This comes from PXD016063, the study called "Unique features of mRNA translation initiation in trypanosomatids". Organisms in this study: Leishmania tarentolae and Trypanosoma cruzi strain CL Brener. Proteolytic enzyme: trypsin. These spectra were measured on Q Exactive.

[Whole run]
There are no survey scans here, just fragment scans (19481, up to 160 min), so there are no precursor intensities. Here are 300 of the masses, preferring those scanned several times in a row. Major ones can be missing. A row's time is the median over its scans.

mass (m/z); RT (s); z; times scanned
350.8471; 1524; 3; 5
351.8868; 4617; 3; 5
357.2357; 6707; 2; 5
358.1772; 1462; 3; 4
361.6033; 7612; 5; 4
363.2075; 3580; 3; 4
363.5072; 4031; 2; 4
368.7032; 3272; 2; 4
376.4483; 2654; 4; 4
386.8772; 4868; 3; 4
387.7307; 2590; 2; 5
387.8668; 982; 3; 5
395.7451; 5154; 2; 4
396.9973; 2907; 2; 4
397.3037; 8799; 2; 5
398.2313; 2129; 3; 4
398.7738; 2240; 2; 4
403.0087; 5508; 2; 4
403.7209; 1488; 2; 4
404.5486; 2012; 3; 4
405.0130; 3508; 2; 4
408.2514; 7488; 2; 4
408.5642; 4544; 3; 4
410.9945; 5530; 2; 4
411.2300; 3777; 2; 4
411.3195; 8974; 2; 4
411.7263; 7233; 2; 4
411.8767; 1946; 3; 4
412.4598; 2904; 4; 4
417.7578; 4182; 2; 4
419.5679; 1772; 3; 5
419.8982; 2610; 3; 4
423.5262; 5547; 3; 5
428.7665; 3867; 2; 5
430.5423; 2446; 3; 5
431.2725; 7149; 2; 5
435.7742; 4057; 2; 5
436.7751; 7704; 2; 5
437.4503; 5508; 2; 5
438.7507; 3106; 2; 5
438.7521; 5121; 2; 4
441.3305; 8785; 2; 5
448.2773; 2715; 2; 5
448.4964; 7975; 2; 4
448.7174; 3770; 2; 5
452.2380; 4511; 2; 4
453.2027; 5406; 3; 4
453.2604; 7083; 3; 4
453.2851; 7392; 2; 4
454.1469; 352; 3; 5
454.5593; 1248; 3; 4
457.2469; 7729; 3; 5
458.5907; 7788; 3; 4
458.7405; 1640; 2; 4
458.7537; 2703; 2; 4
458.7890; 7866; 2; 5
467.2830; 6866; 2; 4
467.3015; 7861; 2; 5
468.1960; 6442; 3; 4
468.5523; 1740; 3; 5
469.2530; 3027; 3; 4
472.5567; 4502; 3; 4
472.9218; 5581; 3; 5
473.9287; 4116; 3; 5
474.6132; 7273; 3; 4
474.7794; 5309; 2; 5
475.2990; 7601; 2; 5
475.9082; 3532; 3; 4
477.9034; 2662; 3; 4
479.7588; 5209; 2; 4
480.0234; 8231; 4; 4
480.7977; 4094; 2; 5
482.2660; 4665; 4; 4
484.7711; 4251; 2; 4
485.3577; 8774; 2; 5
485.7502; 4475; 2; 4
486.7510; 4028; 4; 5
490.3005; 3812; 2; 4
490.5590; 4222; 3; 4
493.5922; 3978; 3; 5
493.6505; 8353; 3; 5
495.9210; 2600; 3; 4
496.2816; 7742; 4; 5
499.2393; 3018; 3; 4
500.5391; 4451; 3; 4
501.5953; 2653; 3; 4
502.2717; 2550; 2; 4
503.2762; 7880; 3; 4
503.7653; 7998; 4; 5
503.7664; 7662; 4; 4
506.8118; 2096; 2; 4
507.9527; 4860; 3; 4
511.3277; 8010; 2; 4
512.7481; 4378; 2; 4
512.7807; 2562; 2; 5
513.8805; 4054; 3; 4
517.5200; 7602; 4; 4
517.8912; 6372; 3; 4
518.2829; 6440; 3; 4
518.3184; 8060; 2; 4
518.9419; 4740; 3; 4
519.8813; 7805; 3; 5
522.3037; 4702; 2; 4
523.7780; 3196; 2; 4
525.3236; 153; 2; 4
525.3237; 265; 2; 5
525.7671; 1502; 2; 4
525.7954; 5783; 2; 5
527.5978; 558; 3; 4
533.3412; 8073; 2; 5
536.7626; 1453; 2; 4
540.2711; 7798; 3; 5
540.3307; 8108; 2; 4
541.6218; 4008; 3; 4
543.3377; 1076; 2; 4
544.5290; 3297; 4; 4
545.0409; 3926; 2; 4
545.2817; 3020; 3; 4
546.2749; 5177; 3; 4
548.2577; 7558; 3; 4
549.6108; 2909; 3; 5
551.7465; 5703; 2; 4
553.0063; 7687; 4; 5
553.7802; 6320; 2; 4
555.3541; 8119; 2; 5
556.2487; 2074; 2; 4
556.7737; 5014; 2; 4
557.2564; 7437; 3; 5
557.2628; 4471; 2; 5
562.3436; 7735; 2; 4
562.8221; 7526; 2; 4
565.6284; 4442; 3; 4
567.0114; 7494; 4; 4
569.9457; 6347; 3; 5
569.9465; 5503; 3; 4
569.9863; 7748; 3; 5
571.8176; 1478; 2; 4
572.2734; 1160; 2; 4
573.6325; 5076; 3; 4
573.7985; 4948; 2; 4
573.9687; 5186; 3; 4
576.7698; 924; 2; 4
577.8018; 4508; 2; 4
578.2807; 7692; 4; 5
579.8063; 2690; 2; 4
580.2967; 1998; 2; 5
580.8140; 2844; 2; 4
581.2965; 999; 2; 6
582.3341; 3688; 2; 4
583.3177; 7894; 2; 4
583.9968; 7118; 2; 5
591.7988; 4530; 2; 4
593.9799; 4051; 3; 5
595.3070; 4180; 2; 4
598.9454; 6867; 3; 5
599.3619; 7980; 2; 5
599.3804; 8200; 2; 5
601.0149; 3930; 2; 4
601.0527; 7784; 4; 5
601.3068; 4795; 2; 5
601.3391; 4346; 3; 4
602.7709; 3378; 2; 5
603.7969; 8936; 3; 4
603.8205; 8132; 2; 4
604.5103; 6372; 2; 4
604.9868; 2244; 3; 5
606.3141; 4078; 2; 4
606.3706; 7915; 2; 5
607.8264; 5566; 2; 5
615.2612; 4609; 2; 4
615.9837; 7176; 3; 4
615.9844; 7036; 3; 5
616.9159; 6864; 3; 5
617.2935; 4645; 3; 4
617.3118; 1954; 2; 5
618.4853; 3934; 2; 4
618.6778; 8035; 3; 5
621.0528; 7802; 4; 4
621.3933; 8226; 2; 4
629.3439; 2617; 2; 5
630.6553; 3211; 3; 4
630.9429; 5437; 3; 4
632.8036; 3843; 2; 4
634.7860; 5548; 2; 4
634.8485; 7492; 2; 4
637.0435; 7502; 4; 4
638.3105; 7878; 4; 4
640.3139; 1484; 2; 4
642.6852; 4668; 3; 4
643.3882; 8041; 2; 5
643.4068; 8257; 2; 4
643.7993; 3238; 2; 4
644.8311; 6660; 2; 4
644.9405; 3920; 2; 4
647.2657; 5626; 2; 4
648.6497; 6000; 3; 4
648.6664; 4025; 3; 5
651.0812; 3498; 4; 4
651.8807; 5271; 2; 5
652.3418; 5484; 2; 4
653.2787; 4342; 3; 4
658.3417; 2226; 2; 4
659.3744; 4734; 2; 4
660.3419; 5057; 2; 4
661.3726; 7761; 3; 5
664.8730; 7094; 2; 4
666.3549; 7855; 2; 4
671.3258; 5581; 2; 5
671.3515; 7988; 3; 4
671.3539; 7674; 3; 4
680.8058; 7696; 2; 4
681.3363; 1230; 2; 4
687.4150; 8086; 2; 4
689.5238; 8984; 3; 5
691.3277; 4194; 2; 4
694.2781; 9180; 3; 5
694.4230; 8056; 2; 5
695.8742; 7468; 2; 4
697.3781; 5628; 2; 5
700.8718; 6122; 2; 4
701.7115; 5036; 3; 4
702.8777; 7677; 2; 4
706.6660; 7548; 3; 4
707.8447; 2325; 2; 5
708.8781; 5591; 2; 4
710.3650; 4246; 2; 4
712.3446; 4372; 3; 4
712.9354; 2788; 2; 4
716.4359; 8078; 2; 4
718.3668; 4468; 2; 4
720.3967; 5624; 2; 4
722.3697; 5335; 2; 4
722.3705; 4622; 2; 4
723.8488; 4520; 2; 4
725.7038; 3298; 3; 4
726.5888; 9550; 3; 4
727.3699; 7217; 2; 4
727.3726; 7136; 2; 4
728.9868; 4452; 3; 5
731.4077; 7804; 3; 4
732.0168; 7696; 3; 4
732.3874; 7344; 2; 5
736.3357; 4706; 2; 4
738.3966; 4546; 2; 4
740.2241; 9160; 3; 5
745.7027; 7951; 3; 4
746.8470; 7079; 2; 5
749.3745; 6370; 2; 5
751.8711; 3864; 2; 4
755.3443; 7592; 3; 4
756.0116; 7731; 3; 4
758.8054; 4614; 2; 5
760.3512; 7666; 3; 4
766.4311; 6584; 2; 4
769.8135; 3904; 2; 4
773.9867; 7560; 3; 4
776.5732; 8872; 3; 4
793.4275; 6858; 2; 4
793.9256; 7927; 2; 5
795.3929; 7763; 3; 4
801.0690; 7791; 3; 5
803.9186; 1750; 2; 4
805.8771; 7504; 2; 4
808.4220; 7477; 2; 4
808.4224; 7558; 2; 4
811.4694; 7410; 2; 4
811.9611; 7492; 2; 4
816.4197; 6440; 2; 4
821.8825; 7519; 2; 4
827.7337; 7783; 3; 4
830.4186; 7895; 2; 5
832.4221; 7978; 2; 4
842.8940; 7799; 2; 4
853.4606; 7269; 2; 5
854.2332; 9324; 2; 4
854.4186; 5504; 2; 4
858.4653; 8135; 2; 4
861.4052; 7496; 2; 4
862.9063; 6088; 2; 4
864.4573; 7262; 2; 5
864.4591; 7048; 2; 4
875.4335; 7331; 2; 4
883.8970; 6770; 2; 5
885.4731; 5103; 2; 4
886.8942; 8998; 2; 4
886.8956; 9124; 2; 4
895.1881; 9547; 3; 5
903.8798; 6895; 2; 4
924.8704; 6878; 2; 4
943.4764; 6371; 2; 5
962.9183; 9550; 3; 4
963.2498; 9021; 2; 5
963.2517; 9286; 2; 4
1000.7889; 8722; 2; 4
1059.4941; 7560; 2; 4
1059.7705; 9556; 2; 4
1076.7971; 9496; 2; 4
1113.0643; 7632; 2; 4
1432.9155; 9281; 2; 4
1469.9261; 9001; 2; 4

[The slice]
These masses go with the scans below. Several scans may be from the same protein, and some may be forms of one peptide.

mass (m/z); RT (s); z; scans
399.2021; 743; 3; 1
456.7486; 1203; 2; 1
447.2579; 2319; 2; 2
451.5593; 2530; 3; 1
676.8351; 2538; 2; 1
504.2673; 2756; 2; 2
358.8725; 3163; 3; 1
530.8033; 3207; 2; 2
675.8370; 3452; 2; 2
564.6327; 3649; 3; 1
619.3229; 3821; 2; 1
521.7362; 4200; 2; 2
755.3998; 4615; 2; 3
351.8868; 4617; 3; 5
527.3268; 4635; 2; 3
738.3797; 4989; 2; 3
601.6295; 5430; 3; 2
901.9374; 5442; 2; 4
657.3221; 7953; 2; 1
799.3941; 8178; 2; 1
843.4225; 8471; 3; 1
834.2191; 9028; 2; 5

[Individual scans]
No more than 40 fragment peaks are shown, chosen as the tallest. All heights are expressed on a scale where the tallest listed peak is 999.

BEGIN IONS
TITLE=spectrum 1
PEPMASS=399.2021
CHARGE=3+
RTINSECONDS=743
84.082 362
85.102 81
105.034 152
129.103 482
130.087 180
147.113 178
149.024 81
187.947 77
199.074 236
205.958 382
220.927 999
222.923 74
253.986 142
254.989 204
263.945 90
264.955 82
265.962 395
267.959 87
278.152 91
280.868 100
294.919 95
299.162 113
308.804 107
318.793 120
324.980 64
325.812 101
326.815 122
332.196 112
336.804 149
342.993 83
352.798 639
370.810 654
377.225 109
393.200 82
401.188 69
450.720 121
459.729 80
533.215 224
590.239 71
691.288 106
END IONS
Proposed peptide: C[Carbamidomethyl]RTDGTKVMK
P(correct): 99%
Source protein: 40S ribosomal protein S7 (Tc00.1047053506593.30, Q4CUC7, Trypanosoma cruzi)
What each peak is: imm K-NH3 (84.08); y1-H2O (129.10); y1-NH3 (130.09); y1 (147.11); y2 (278.15); y6++ (332.20); y3 (377.23); precursor-H2O+++ (393.20); b7-H2O++ (401.19); b8-H2O++ (450.72); b8++ (459.73); b4 (533.22); b5 (590.24); b6 (691.29)

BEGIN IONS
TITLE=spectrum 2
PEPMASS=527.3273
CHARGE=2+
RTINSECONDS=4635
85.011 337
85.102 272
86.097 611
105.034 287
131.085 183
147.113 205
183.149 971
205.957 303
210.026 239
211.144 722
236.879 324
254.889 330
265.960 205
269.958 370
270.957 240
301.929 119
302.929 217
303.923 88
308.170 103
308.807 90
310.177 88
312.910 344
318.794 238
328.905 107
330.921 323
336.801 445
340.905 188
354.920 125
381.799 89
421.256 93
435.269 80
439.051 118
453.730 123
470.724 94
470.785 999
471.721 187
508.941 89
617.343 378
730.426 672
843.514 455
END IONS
Proposed peptide: LPIIAHVYK
P(correct): 99%
Source protein: 40S ribosomal protein S7 (Tc00.1047053506593.30, Q4CUC7, Trypanosoma cruzi)
What each peak is: imm L/I (86.10); y1 (147.11); a2 (183.15); b2 (211.14); int(AHV) (308.17); y2 (310.18); int(IAHV) (421.26); int(IIAH) (435.27); y8++ (470.79); y5 (617.34); y6 (730.43); y7 (843.51)

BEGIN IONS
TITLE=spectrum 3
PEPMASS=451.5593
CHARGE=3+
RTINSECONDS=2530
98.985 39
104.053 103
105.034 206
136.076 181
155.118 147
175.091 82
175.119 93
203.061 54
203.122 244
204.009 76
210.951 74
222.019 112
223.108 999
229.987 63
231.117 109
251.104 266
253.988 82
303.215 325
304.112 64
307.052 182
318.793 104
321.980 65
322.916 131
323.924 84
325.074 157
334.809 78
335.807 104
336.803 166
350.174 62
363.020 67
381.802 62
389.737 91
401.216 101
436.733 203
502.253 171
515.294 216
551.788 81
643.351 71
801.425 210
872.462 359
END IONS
Proposed peptide: SYVMAGTQPDKR
P(correct): 99%
Source protein: CSN8/PSMD8/EIF3K domain-containing protein (Tc00.1047053509267.40, Q4DDK1, Trypanosoma cruzi)
What each peak is: imm M (104.05); imm Y (136.08); y1 (175.12); int(VM-CO) (203.12); a2 (223.11); int(VM) (231.12); b2 (251.10); y2 (303.22); b3 (350.17); y7++ (401.22); y8++ (436.73); y9++ (502.25); y4 (515.29); y10++ (551.79); y5 (643.35); y7 (801.43); y8 (872.46)

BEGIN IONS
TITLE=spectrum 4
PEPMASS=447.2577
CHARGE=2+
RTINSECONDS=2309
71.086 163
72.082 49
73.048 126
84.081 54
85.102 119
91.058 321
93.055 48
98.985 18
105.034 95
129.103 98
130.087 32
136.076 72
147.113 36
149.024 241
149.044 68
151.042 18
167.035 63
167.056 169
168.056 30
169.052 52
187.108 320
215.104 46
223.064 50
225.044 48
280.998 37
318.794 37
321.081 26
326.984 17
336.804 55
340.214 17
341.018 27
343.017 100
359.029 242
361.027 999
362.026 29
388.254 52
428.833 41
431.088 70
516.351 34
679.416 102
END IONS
Proposed peptide: DVYKLQK
P(correct): 95%
Source protein: 40S ribosomal protein S7 (Tc00.1047053506593.30, Q4CUC7, Trypanosoma cruzi)
What each peak is: imm V (72.08); imm K-NH3 (84.08); y1-H2O (129.10); y1-NH3 (130.09); imm Y (136.08); y1 (147.11); a2 (187.11); b2 (215.10); y5++ (340.21); y3 (388.25); y4 (516.35); y5 (679.42)

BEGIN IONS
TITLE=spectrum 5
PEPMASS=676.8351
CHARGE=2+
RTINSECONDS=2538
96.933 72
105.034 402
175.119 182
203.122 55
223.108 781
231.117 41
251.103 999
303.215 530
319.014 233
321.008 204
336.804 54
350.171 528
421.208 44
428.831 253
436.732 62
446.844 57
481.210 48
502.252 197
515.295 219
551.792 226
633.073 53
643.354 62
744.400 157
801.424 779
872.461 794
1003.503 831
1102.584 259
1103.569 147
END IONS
Same neutral mass as scan 3, in a different charge state and at about the same time. Shared peaks include scan 3's y2, y4, y5, y7, y8, y8++, y9++ and y10++.
Proposed peptide: SYVMAGTQPDKR
P(correct): 99%
Source protein: CSN8/PSMD8/EIF3K domain-containing protein (Tc00.1047053509267.40, Q4DDK1, Trypanosoma cruzi)
What each peak is: y1 (175.12); int(VM-CO) (203.12); a2 (223.11); int(VM) (231.12); b2 (251.10); y2 (303.22); b3 (350.17); y8++ (436.73); b4 (481.21); y9++ (502.25); y4 (515.30); y10++ (551.79); y5 (643.35); y6 (744.40); y7 (801.42); y8 (872.46); y9 (1003.50)

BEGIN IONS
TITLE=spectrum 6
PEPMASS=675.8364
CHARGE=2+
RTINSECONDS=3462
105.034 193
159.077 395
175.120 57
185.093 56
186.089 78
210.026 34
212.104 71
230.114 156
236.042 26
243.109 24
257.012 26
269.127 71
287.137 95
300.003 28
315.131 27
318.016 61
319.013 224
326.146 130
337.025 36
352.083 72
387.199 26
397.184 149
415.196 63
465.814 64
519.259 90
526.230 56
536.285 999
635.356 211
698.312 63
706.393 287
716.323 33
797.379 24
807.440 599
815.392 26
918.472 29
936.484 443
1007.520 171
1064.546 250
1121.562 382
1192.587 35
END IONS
Proposed peptide: GTAGNDQGRRYR
P(correct): 90%
Source protein: Uncharacterized protein (Tc00.1047053506265.130, Q4DT12, Trypanosoma cruzi)
What each peak is: b2 (159.08); y1 (175.12); b3-H2O (212.10); b3 (230.11); int(AGN) (243.11); b4-H2O (269.13); b4 (287.14); y8 (1064.55); y9 (1121.56); y10 (1192.59)

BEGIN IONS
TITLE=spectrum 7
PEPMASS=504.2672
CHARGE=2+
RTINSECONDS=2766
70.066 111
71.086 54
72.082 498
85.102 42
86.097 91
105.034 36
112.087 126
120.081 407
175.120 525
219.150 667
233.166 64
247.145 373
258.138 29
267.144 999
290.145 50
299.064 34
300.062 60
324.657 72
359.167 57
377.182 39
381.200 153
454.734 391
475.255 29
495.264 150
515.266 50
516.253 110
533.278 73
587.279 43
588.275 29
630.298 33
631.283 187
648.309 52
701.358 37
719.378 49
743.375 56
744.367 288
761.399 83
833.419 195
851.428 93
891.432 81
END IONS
Proposed peptide: VFLDSRDR
P(correct): 99%
Source protein: 40S ribosomal protein S7 (Tc00.1047053506593.30, Q4CUC7, Trypanosoma cruzi)
What each peak is: imm V (72.08); imm L/I (86.10); imm R-NH3 (112.09); imm F (120.08); y1 (175.12); a2 (219.15); b2 (247.15); y4-H2O++ (258.14); y4++ (267.14); y2 (290.15); y5++ (324.66); int(DSR) (359.17); y6++ (381.20); y7++ (454.73); b4 (475.26); precursor-H2O++ (495.26); y4-H2O (515.27); y4-NH3 (516.25); y4 (533.28); y5-H2O (630.30); y5-NH3 (631.28); y5 (648.31); b6-NH3 (701.36); y6-H2O (743.38); y6-NH3 (744.37); y6 (761.40); b7 (833.42); y7-NH3 (891.43)

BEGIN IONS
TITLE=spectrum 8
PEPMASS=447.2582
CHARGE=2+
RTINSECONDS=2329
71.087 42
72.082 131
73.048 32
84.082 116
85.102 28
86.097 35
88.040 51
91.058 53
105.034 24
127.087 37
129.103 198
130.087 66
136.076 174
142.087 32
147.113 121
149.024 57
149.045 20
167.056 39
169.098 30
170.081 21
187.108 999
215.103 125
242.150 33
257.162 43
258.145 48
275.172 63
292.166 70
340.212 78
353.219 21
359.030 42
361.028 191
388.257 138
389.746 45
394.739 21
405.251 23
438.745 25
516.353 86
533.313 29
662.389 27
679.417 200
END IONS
The same precursor as scan 4 and at about the same time. The peaks in common include scan 4's b2, y1, y3, y4, y5 and y5++.
Proposed peptide: DVYKLQK
P(correct): 99%
Source protein: 40S ribosomal protein S7 (Tc00.1047053506593.30, Q4CUC7, Trypanosoma cruzi)
What each peak is: imm V (72.08); imm K-NH3 (84.08); imm L/I (86.10); a1 (88.04); y1-H2O (129.10); y1-NH3 (130.09); imm Y (136.08); y1 (147.11); a2 (187.11); b2 (215.10); int(LQ) (242.15); y2-H2O (257.16); y2-NH3 (258.15); y2 (275.17); int(YK) (292.17); y5++ (340.21); y3 (388.26); y6++ (389.75); int(YKL) (405.25); precursor-NH3++ (438.75); y4 (516.35); int(YKLQ) (533.31); y5-NH3 (662.39); y5 (679.42)

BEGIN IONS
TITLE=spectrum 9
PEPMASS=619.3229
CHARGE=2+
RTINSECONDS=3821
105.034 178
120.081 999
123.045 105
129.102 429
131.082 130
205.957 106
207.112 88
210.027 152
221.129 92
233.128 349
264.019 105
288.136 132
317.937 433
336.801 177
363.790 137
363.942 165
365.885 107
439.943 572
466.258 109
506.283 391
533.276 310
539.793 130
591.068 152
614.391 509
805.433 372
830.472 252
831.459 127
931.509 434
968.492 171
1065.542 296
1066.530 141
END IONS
Proposed peptide: TAPYGELPHPR
P(correct): 80%
Source protein: DUF4110 domain-containing protein (Tc00.1047053506947.20, Q4DA29, Trypanosoma cruzi), if the peptide is right
What each peak is: y4 (506.28); y9++ (533.28); y7 (805.43); y8 (968.49); y9 (1065.54)

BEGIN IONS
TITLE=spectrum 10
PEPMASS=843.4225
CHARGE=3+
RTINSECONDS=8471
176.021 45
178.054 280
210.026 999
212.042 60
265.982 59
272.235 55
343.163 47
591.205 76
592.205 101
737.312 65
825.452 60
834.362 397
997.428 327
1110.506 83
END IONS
Proposed peptide: TSVAVFENILNDLIYPC[Carbamidomethyl]DVMGR selected as M+2
P(correct): 55%
Source protein: 40S ribosomal protein S7 (Tc00.1047053506593.30, Q4CUC7, Trypanosoma cruzi), if the peptide is right
What each peak is: int(LND) (343.16); y6 (737.31); y7 (834.36); y8 (997.43); y9 (1110.51)

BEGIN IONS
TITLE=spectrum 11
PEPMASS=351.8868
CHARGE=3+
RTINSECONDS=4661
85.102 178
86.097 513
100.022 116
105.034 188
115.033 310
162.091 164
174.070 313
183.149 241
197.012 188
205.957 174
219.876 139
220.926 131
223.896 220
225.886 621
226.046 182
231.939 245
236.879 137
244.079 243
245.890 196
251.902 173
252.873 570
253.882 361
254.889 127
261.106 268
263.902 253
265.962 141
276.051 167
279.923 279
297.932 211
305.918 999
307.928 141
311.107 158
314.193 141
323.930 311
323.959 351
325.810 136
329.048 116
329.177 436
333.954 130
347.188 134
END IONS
Proposed peptide: LPIIAHVYK
P(correct): 60%
Source protein: 40S ribosomal protein S7 (Tc00.1047053506593.30, Q4CUC7, Trypanosoma cruzi), if the peptide is right
What each peak is: imm L/I (86.10); a2 (183.15); y8+++ (314.19)

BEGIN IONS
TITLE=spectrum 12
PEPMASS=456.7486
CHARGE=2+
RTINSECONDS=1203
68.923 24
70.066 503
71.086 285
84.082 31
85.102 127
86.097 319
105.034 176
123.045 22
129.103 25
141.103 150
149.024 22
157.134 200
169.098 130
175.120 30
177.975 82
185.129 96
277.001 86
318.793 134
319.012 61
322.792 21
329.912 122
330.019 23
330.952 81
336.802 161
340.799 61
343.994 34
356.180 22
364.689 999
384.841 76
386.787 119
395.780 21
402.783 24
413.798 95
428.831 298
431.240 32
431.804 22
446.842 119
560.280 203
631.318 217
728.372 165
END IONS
Proposed peptide: LAPAEQQR
P(correct): 99%
Source protein: Uncharacterized protein (Tc00.1047053509571.10, Q4D0Q8, Trypanosoma cruzi)
What each peak is: imm P (70.07); imm L/I (86.10); int(AP-CO) (141.10); a2 (157.13); int(AP) (169.10); y1 (175.12); b2 (185.13); y6-NH3++ (356.18); y6++ (364.69); y3 (431.24); y4 (560.28); y5 (631.32); y6 (728.37)

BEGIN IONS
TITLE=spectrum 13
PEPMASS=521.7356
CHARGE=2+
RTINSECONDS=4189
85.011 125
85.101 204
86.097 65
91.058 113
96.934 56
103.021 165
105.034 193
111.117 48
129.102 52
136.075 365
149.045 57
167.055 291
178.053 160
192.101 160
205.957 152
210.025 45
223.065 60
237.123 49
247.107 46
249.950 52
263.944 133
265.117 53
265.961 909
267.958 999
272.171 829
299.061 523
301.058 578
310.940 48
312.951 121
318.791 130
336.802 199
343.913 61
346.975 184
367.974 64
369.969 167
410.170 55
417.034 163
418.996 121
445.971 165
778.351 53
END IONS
Proposed peptide: YTYMPDPR
P(correct): 90%
Source protein: Small ribosomal subunit protein mS41 (Tc00.1047053507711.50, Q4DZS3, Trypanosoma cruzi)
What each peak is: imm Y (136.08); a2 (237.12); b2-H2O (247.11); b2 (265.12); y2 (272.17); b3-H2O (410.17); y6 (778.35)

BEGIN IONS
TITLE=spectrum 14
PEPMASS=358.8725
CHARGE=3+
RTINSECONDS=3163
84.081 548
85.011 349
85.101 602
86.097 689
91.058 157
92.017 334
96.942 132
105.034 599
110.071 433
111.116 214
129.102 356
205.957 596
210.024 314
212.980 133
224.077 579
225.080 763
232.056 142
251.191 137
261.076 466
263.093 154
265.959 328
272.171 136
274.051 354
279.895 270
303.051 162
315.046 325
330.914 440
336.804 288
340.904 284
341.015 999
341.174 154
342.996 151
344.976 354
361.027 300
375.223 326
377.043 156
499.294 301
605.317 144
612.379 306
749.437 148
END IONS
Proposed peptide: VPEHLLNPR
P(correct): 98%
Source protein: phosphoenolpyruvate carboxykinase (ATP) (Tc00.1047053507547.90, Q4D8V7, Trypanosoma cruzi)
What each peak is: imm L/I (86.10); imm H (110.07); y2 (272.17); y6++ (375.22); y4 (499.29); y5 (612.38); y6 (749.44)

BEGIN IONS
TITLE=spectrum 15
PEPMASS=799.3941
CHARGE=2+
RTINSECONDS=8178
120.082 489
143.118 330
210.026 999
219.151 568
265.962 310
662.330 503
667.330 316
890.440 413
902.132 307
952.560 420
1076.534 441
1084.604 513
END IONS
Proposed peptide: FVQFWEVWNQSK
P(correct): 90%
Source protein: CSN8/PSMD8/EIF3K domain-containing protein (Tc00.1047053509267.40, Q4DDK1, Trypanosoma cruzi)
What each peak is: imm F (120.08); a2 (219.15); y5 (662.33); y10-H2O++ (667.33); y7 (890.44); y8 (1076.53)

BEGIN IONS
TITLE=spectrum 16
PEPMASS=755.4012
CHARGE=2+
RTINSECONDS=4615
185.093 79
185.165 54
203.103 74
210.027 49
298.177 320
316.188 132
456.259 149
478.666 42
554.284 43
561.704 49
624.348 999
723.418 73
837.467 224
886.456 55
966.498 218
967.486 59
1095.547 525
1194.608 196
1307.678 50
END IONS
Proposed peptide: TTLVEENVPAPSPR
P(correct): 99%
Source protein: DUF4110 domain-containing protein (Tc00.1047053506947.20, Q4DA29, Trypanosoma cruzi)
What each peak is: b2-H2O (185.09); b2 (203.10); b3-H2O (298.18); b3 (316.19); y4 (456.26); y6 (624.35); y7 (723.42); y8 (837.47); b8 (886.46); y9 (966.50); y10 (1095.55); y11 (1194.61)

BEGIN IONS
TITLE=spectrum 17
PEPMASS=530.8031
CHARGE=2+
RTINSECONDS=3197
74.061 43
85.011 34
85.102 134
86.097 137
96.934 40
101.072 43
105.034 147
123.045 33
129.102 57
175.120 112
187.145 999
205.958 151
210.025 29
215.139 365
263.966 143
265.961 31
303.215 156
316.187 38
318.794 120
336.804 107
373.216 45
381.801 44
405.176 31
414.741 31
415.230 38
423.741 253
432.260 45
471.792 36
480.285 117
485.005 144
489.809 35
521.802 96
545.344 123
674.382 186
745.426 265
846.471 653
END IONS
Proposed peptide: TLTAELEKR
P(correct): 99%
Source protein: 40S ribosomal protein S7 (Tc00.1047053506593.30, Q4CUC7, Trypanosoma cruzi)
What each peak is: a1 (74.06); imm L/I (86.10); y1 (175.12); a2 (187.15); b2 (215.14); y2 (303.22); b3 (316.19); y6++ (373.22); y3-NH3 (415.23); y7++ (423.74); y3 (432.26); y8++ (480.29); precursor-H2O++ (521.80); y4 (545.34); y5 (674.38); y6 (745.43); y7 (846.47)

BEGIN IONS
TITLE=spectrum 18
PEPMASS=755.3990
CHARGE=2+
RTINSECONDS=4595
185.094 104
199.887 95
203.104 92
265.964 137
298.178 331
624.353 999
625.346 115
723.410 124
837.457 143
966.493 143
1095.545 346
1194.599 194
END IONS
Same precursor as scan 16 and at about the same time. Recurring here: scan 16's b2, y6, y7, y8, y9, y10 and y11.
Proposed peptide: TTLVEENVPAPSPR
P(correct): 99%
Source protein: DUF4110 domain-containing protein (Tc00.1047053506947.20, Q4DA29, Trypanosoma cruzi)
What each peak is: b2-H2O (185.09); b2 (203.10); b3-H2O (298.18); y6 (624.35); y7 (723.41); y8 (837.46); y9 (966.49); y10 (1095.55); y11 (1194.60)

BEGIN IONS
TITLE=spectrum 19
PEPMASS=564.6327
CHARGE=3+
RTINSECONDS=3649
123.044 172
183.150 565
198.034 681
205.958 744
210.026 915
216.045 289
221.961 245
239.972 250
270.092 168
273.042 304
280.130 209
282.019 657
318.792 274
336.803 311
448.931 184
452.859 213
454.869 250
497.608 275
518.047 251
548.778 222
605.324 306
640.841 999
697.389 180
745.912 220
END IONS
Proposed peptide: EAPLALAEVHRGNEGK selected as M+1
P(correct): 90%
What each peak is: b3-H2O (280.13); y14+++ (497.61); y10++ (548.78); y11++ (605.32); y12++ (640.84); y13++ (697.39); y14++ (745.91)

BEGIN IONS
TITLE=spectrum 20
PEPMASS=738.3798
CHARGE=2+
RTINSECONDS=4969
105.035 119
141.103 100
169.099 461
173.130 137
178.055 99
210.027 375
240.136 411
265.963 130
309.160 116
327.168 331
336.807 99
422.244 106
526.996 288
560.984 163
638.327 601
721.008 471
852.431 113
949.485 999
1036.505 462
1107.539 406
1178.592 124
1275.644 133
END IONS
Proposed peptide: SLPAASPSFESQVR
P(correct): 90%
Source protein: CSN8/PSMD8/EIF3K domain-containing protein (Tc00.1047053509267.40, Q4DDK1, Trypanosoma cruzi)
What each peak is: int(PA-CO) (141.10); int(PA) (169.10); a2 (173.13); int(PAA) (240.14); int(PAAS) (327.17); b5-H2O (422.24); y12++ (638.33); y7 (852.43); y8 (949.49); y11 (1178.59); y12 (1275.64)

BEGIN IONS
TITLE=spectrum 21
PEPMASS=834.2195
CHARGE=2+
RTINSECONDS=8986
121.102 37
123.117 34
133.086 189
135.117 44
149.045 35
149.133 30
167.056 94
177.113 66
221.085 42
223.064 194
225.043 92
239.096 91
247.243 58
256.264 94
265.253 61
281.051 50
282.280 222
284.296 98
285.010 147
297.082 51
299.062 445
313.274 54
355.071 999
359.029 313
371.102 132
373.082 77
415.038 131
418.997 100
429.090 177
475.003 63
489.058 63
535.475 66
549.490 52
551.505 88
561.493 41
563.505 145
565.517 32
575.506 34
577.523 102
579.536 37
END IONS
Proposed peptide: no peptide assigned

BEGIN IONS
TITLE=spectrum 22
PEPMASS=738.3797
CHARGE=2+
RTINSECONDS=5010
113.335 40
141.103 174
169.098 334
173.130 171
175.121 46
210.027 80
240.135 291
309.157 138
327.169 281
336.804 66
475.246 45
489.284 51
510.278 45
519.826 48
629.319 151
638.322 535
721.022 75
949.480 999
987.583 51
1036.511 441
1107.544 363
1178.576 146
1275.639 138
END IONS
The same precursor as scan 20. The peaks in common include that scan's y8, y11, y12 and y12++.
Proposed peptide: SLPAASPSFESQVR
P(correct): 99%
Source protein: CSN8/PSMD8/EIF3K domain-containing protein (Tc00.1047053509267.40, Q4DDK1, Trypanosoma cruzi)
What each peak is: int(PA-CO) (141.10); int(PA) (169.10); a2 (173.13); y1 (175.12); int(PAA) (240.14); int(PAAS) (327.17); y8++ (475.25); y4 (489.28); y12-H2O++ (629.32); y12++ (638.32); y8 (949.48); y9 (1036.51); y10 (1107.54); y11 (1178.58); y12 (1275.64)

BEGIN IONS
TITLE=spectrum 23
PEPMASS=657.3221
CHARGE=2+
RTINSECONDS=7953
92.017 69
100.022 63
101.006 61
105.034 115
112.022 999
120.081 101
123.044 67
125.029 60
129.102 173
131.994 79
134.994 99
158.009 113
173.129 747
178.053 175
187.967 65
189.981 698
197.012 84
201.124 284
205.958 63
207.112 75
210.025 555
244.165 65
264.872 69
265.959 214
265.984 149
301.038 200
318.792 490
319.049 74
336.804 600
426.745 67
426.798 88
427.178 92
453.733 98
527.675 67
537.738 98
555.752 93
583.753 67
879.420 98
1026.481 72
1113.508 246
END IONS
Proposed peptide: TVSFGFMWNPK
P(correct): 90%
Source protein: 40S ribosomal protein S7 (Tc00.1047053506593.30, Q4CUC7, Trypanosoma cruzi)
What each peak is: imm F (120.08); y1-H2O (129.10); a2 (173.13); b2 (201.12); y2 (244.17); y7 (879.42); y8 (1026.48); y9 (1113.51)

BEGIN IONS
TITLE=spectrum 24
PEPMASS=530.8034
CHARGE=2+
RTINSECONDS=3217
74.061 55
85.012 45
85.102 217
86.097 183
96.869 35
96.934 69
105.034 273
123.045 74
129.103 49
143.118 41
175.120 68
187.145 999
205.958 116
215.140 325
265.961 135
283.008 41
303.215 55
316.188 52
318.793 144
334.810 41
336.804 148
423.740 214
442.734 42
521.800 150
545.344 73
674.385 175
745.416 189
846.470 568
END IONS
The same precursor as scan 17 and at about the same time. Recurring here: scan 17's b3, y1, y2, y4, y5, y6, y7 and y7++.
Proposed peptide: TLTAELEKR
P(correct): 99%
Source protein: 40S ribosomal protein S7 (Tc00.1047053506593.30, Q4CUC7, Trypanosoma cruzi)
What each peak is: a1 (74.06); imm L/I (86.10); y1 (175.12); a2 (187.15); b2 (215.14); y2 (303.22); b3 (316.19); y7++ (423.74); precursor-H2O++ (521.80); y4 (545.34); y5 (674.39); y6 (745.42); y7 (846.47)

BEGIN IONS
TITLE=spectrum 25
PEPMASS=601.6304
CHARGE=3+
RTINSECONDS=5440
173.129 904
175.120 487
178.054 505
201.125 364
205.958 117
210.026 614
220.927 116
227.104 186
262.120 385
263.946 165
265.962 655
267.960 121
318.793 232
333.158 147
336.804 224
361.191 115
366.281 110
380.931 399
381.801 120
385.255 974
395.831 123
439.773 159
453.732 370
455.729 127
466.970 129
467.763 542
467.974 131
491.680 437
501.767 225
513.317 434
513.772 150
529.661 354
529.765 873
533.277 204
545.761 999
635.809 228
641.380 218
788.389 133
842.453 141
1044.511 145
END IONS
Proposed peptide: SIFNAPESDSNQQPLR
P(correct): 99%
Source protein: CSN8/PSMD8/EIF3K domain-containing protein (Tc00.1047053509267.40, Q4DDK1, Trypanosoma cruzi)
What each peak is: a2 (173.13); y1 (175.12); b2 (201.13); int(FNA) (333.16); y3 (385.26); y4 (513.32); b5 (533.28); y11++ (635.81); y5 (641.38); y7 (842.45); y9 (1044.51)

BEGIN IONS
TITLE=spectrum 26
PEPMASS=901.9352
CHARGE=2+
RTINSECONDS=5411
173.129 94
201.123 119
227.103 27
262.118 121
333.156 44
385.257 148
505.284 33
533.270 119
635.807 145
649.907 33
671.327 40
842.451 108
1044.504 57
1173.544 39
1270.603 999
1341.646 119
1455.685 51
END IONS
The same neutral mass as scan 25, at another charge and at about the same time. The peaks in common include scan 25's b2, b5, y3, y7, y9 and y11++.
Proposed peptide: SIFNAPESDSNQQPLR
P(correct): 99%
Source protein: CSN8/PSMD8/EIF3K domain-containing protein (Tc00.1047053509267.40, Q4DDK1, Trypanosoma cruzi)
What each peak is: a2 (173.13); b2 (201.12); int(PE) (227.10); int(FN) (262.12); int(FNA) (333.16); y3 (385.26); b5 (533.27); y11++ (635.81); y12++ (671.33); y7 (842.45); y9 (1044.50); y10 (1173.54); y11 (1270.60); y12 (1341.65); y13 (1455.69)

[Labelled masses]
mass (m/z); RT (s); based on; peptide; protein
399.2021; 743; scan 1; C[Carbamidomethyl]RTDGTKVMK; 40S ribosomal protein S7 (Q4CUC7)
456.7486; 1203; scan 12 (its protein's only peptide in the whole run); LAPAEQQR; Uncharacterized protein (Q4D0Q8) (rests on one peptide)
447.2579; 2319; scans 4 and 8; DVYKLQK; 40S ribosomal protein S7 (Q4CUC7)
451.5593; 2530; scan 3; SYVMAGTQPDKR; CSN8/PSMD8/EIF3K domain-containing protein (Q4DDK1)
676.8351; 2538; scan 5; SYVMAGTQPDKR; CSN8/PSMD8/EIF3K domain-containing protein (Q4DDK1)
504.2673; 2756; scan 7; VFLDSRDR; 40S ribosomal protein S7 (Q4CUC7)
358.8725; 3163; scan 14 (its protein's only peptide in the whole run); VPEHLLNPR; phosphoenolpyruvate carboxykinase (ATP) (Q4D8V7) (rests on one peptide)
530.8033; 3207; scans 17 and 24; TLTAELEKR; 40S ribosomal protein S7 (Q4CUC7)
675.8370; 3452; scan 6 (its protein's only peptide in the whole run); GTAGNDQGRRYR; Uncharacterized protein (Q4DT12) (rests on one peptide)
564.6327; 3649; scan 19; EAPLALAEVHRGNEGK selected as M+1; -
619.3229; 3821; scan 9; TAPYGELPHPR (uncertain); DUF4110 domain-containing protein (Q4DA29), if the peptide is right
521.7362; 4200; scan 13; YTYMPDPR; Small ribosomal subunit protein mS41 (Q4DZS3)
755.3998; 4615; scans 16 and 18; TTLVEENVPAPSPR; DUF4110 domain-containing protein (Q4DA29)
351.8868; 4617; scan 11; LPIIAHVYK (uncertain); 40S ribosomal protein S7 (Q4CUC7), if the peptide is right
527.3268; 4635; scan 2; LPIIAHVYK; 40S ribosomal protein S7 (Q4CUC7)
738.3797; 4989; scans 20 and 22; SLPAASPSFESQVR; CSN8/PSMD8/EIF3K domain-containing protein (Q4DDK1)
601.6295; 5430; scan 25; SIFNAPESDSNQQPLR; CSN8/PSMD8/EIF3K domain-containing protein (Q4DDK1)
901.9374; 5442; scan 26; SIFNAPESDSNQQPLR; CSN8/PSMD8/EIF3K domain-containing protein (Q4DDK1)
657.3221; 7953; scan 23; TVSFGFMWNPK; 40S ribosomal protein S7 (Q4CUC7)
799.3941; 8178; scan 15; FVQFWEVWNQSK; CSN8/PSMD8/EIF3K domain-containing protein (Q4DDK1)
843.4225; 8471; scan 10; TSVAVFENILNDLIYPC[Carbamidomethyl]DVMGR selected as M+2 (uncertain); 40S ribosomal protein S7 (Q4CUC7), if the peptide is right
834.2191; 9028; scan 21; unknown; -

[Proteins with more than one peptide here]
- Scans 1, 2, 4, 7, 8, 17, 23 and 24: 6 peptides of 40S ribosomal protein S7 (Tc00.1047053506593.30, Q4CUC7, Trypanosoma cruzi). These scans cover residues 91-99, 119-125, 156-173, 180-188 and 194-204 of its 211 residues. Scans 10 and 11 may belong here too.
- Scans 3, 5, 15, 20, 22, 25 and 26: 4 peptides of CSN8/PSMD8/EIF3K domain-containing protein (Tc00.1047053509267.40, Q4DDK1, Trypanosoma cruzi). These scans cover residues 29-40, 94-119 and 179-194 of its 203 residues.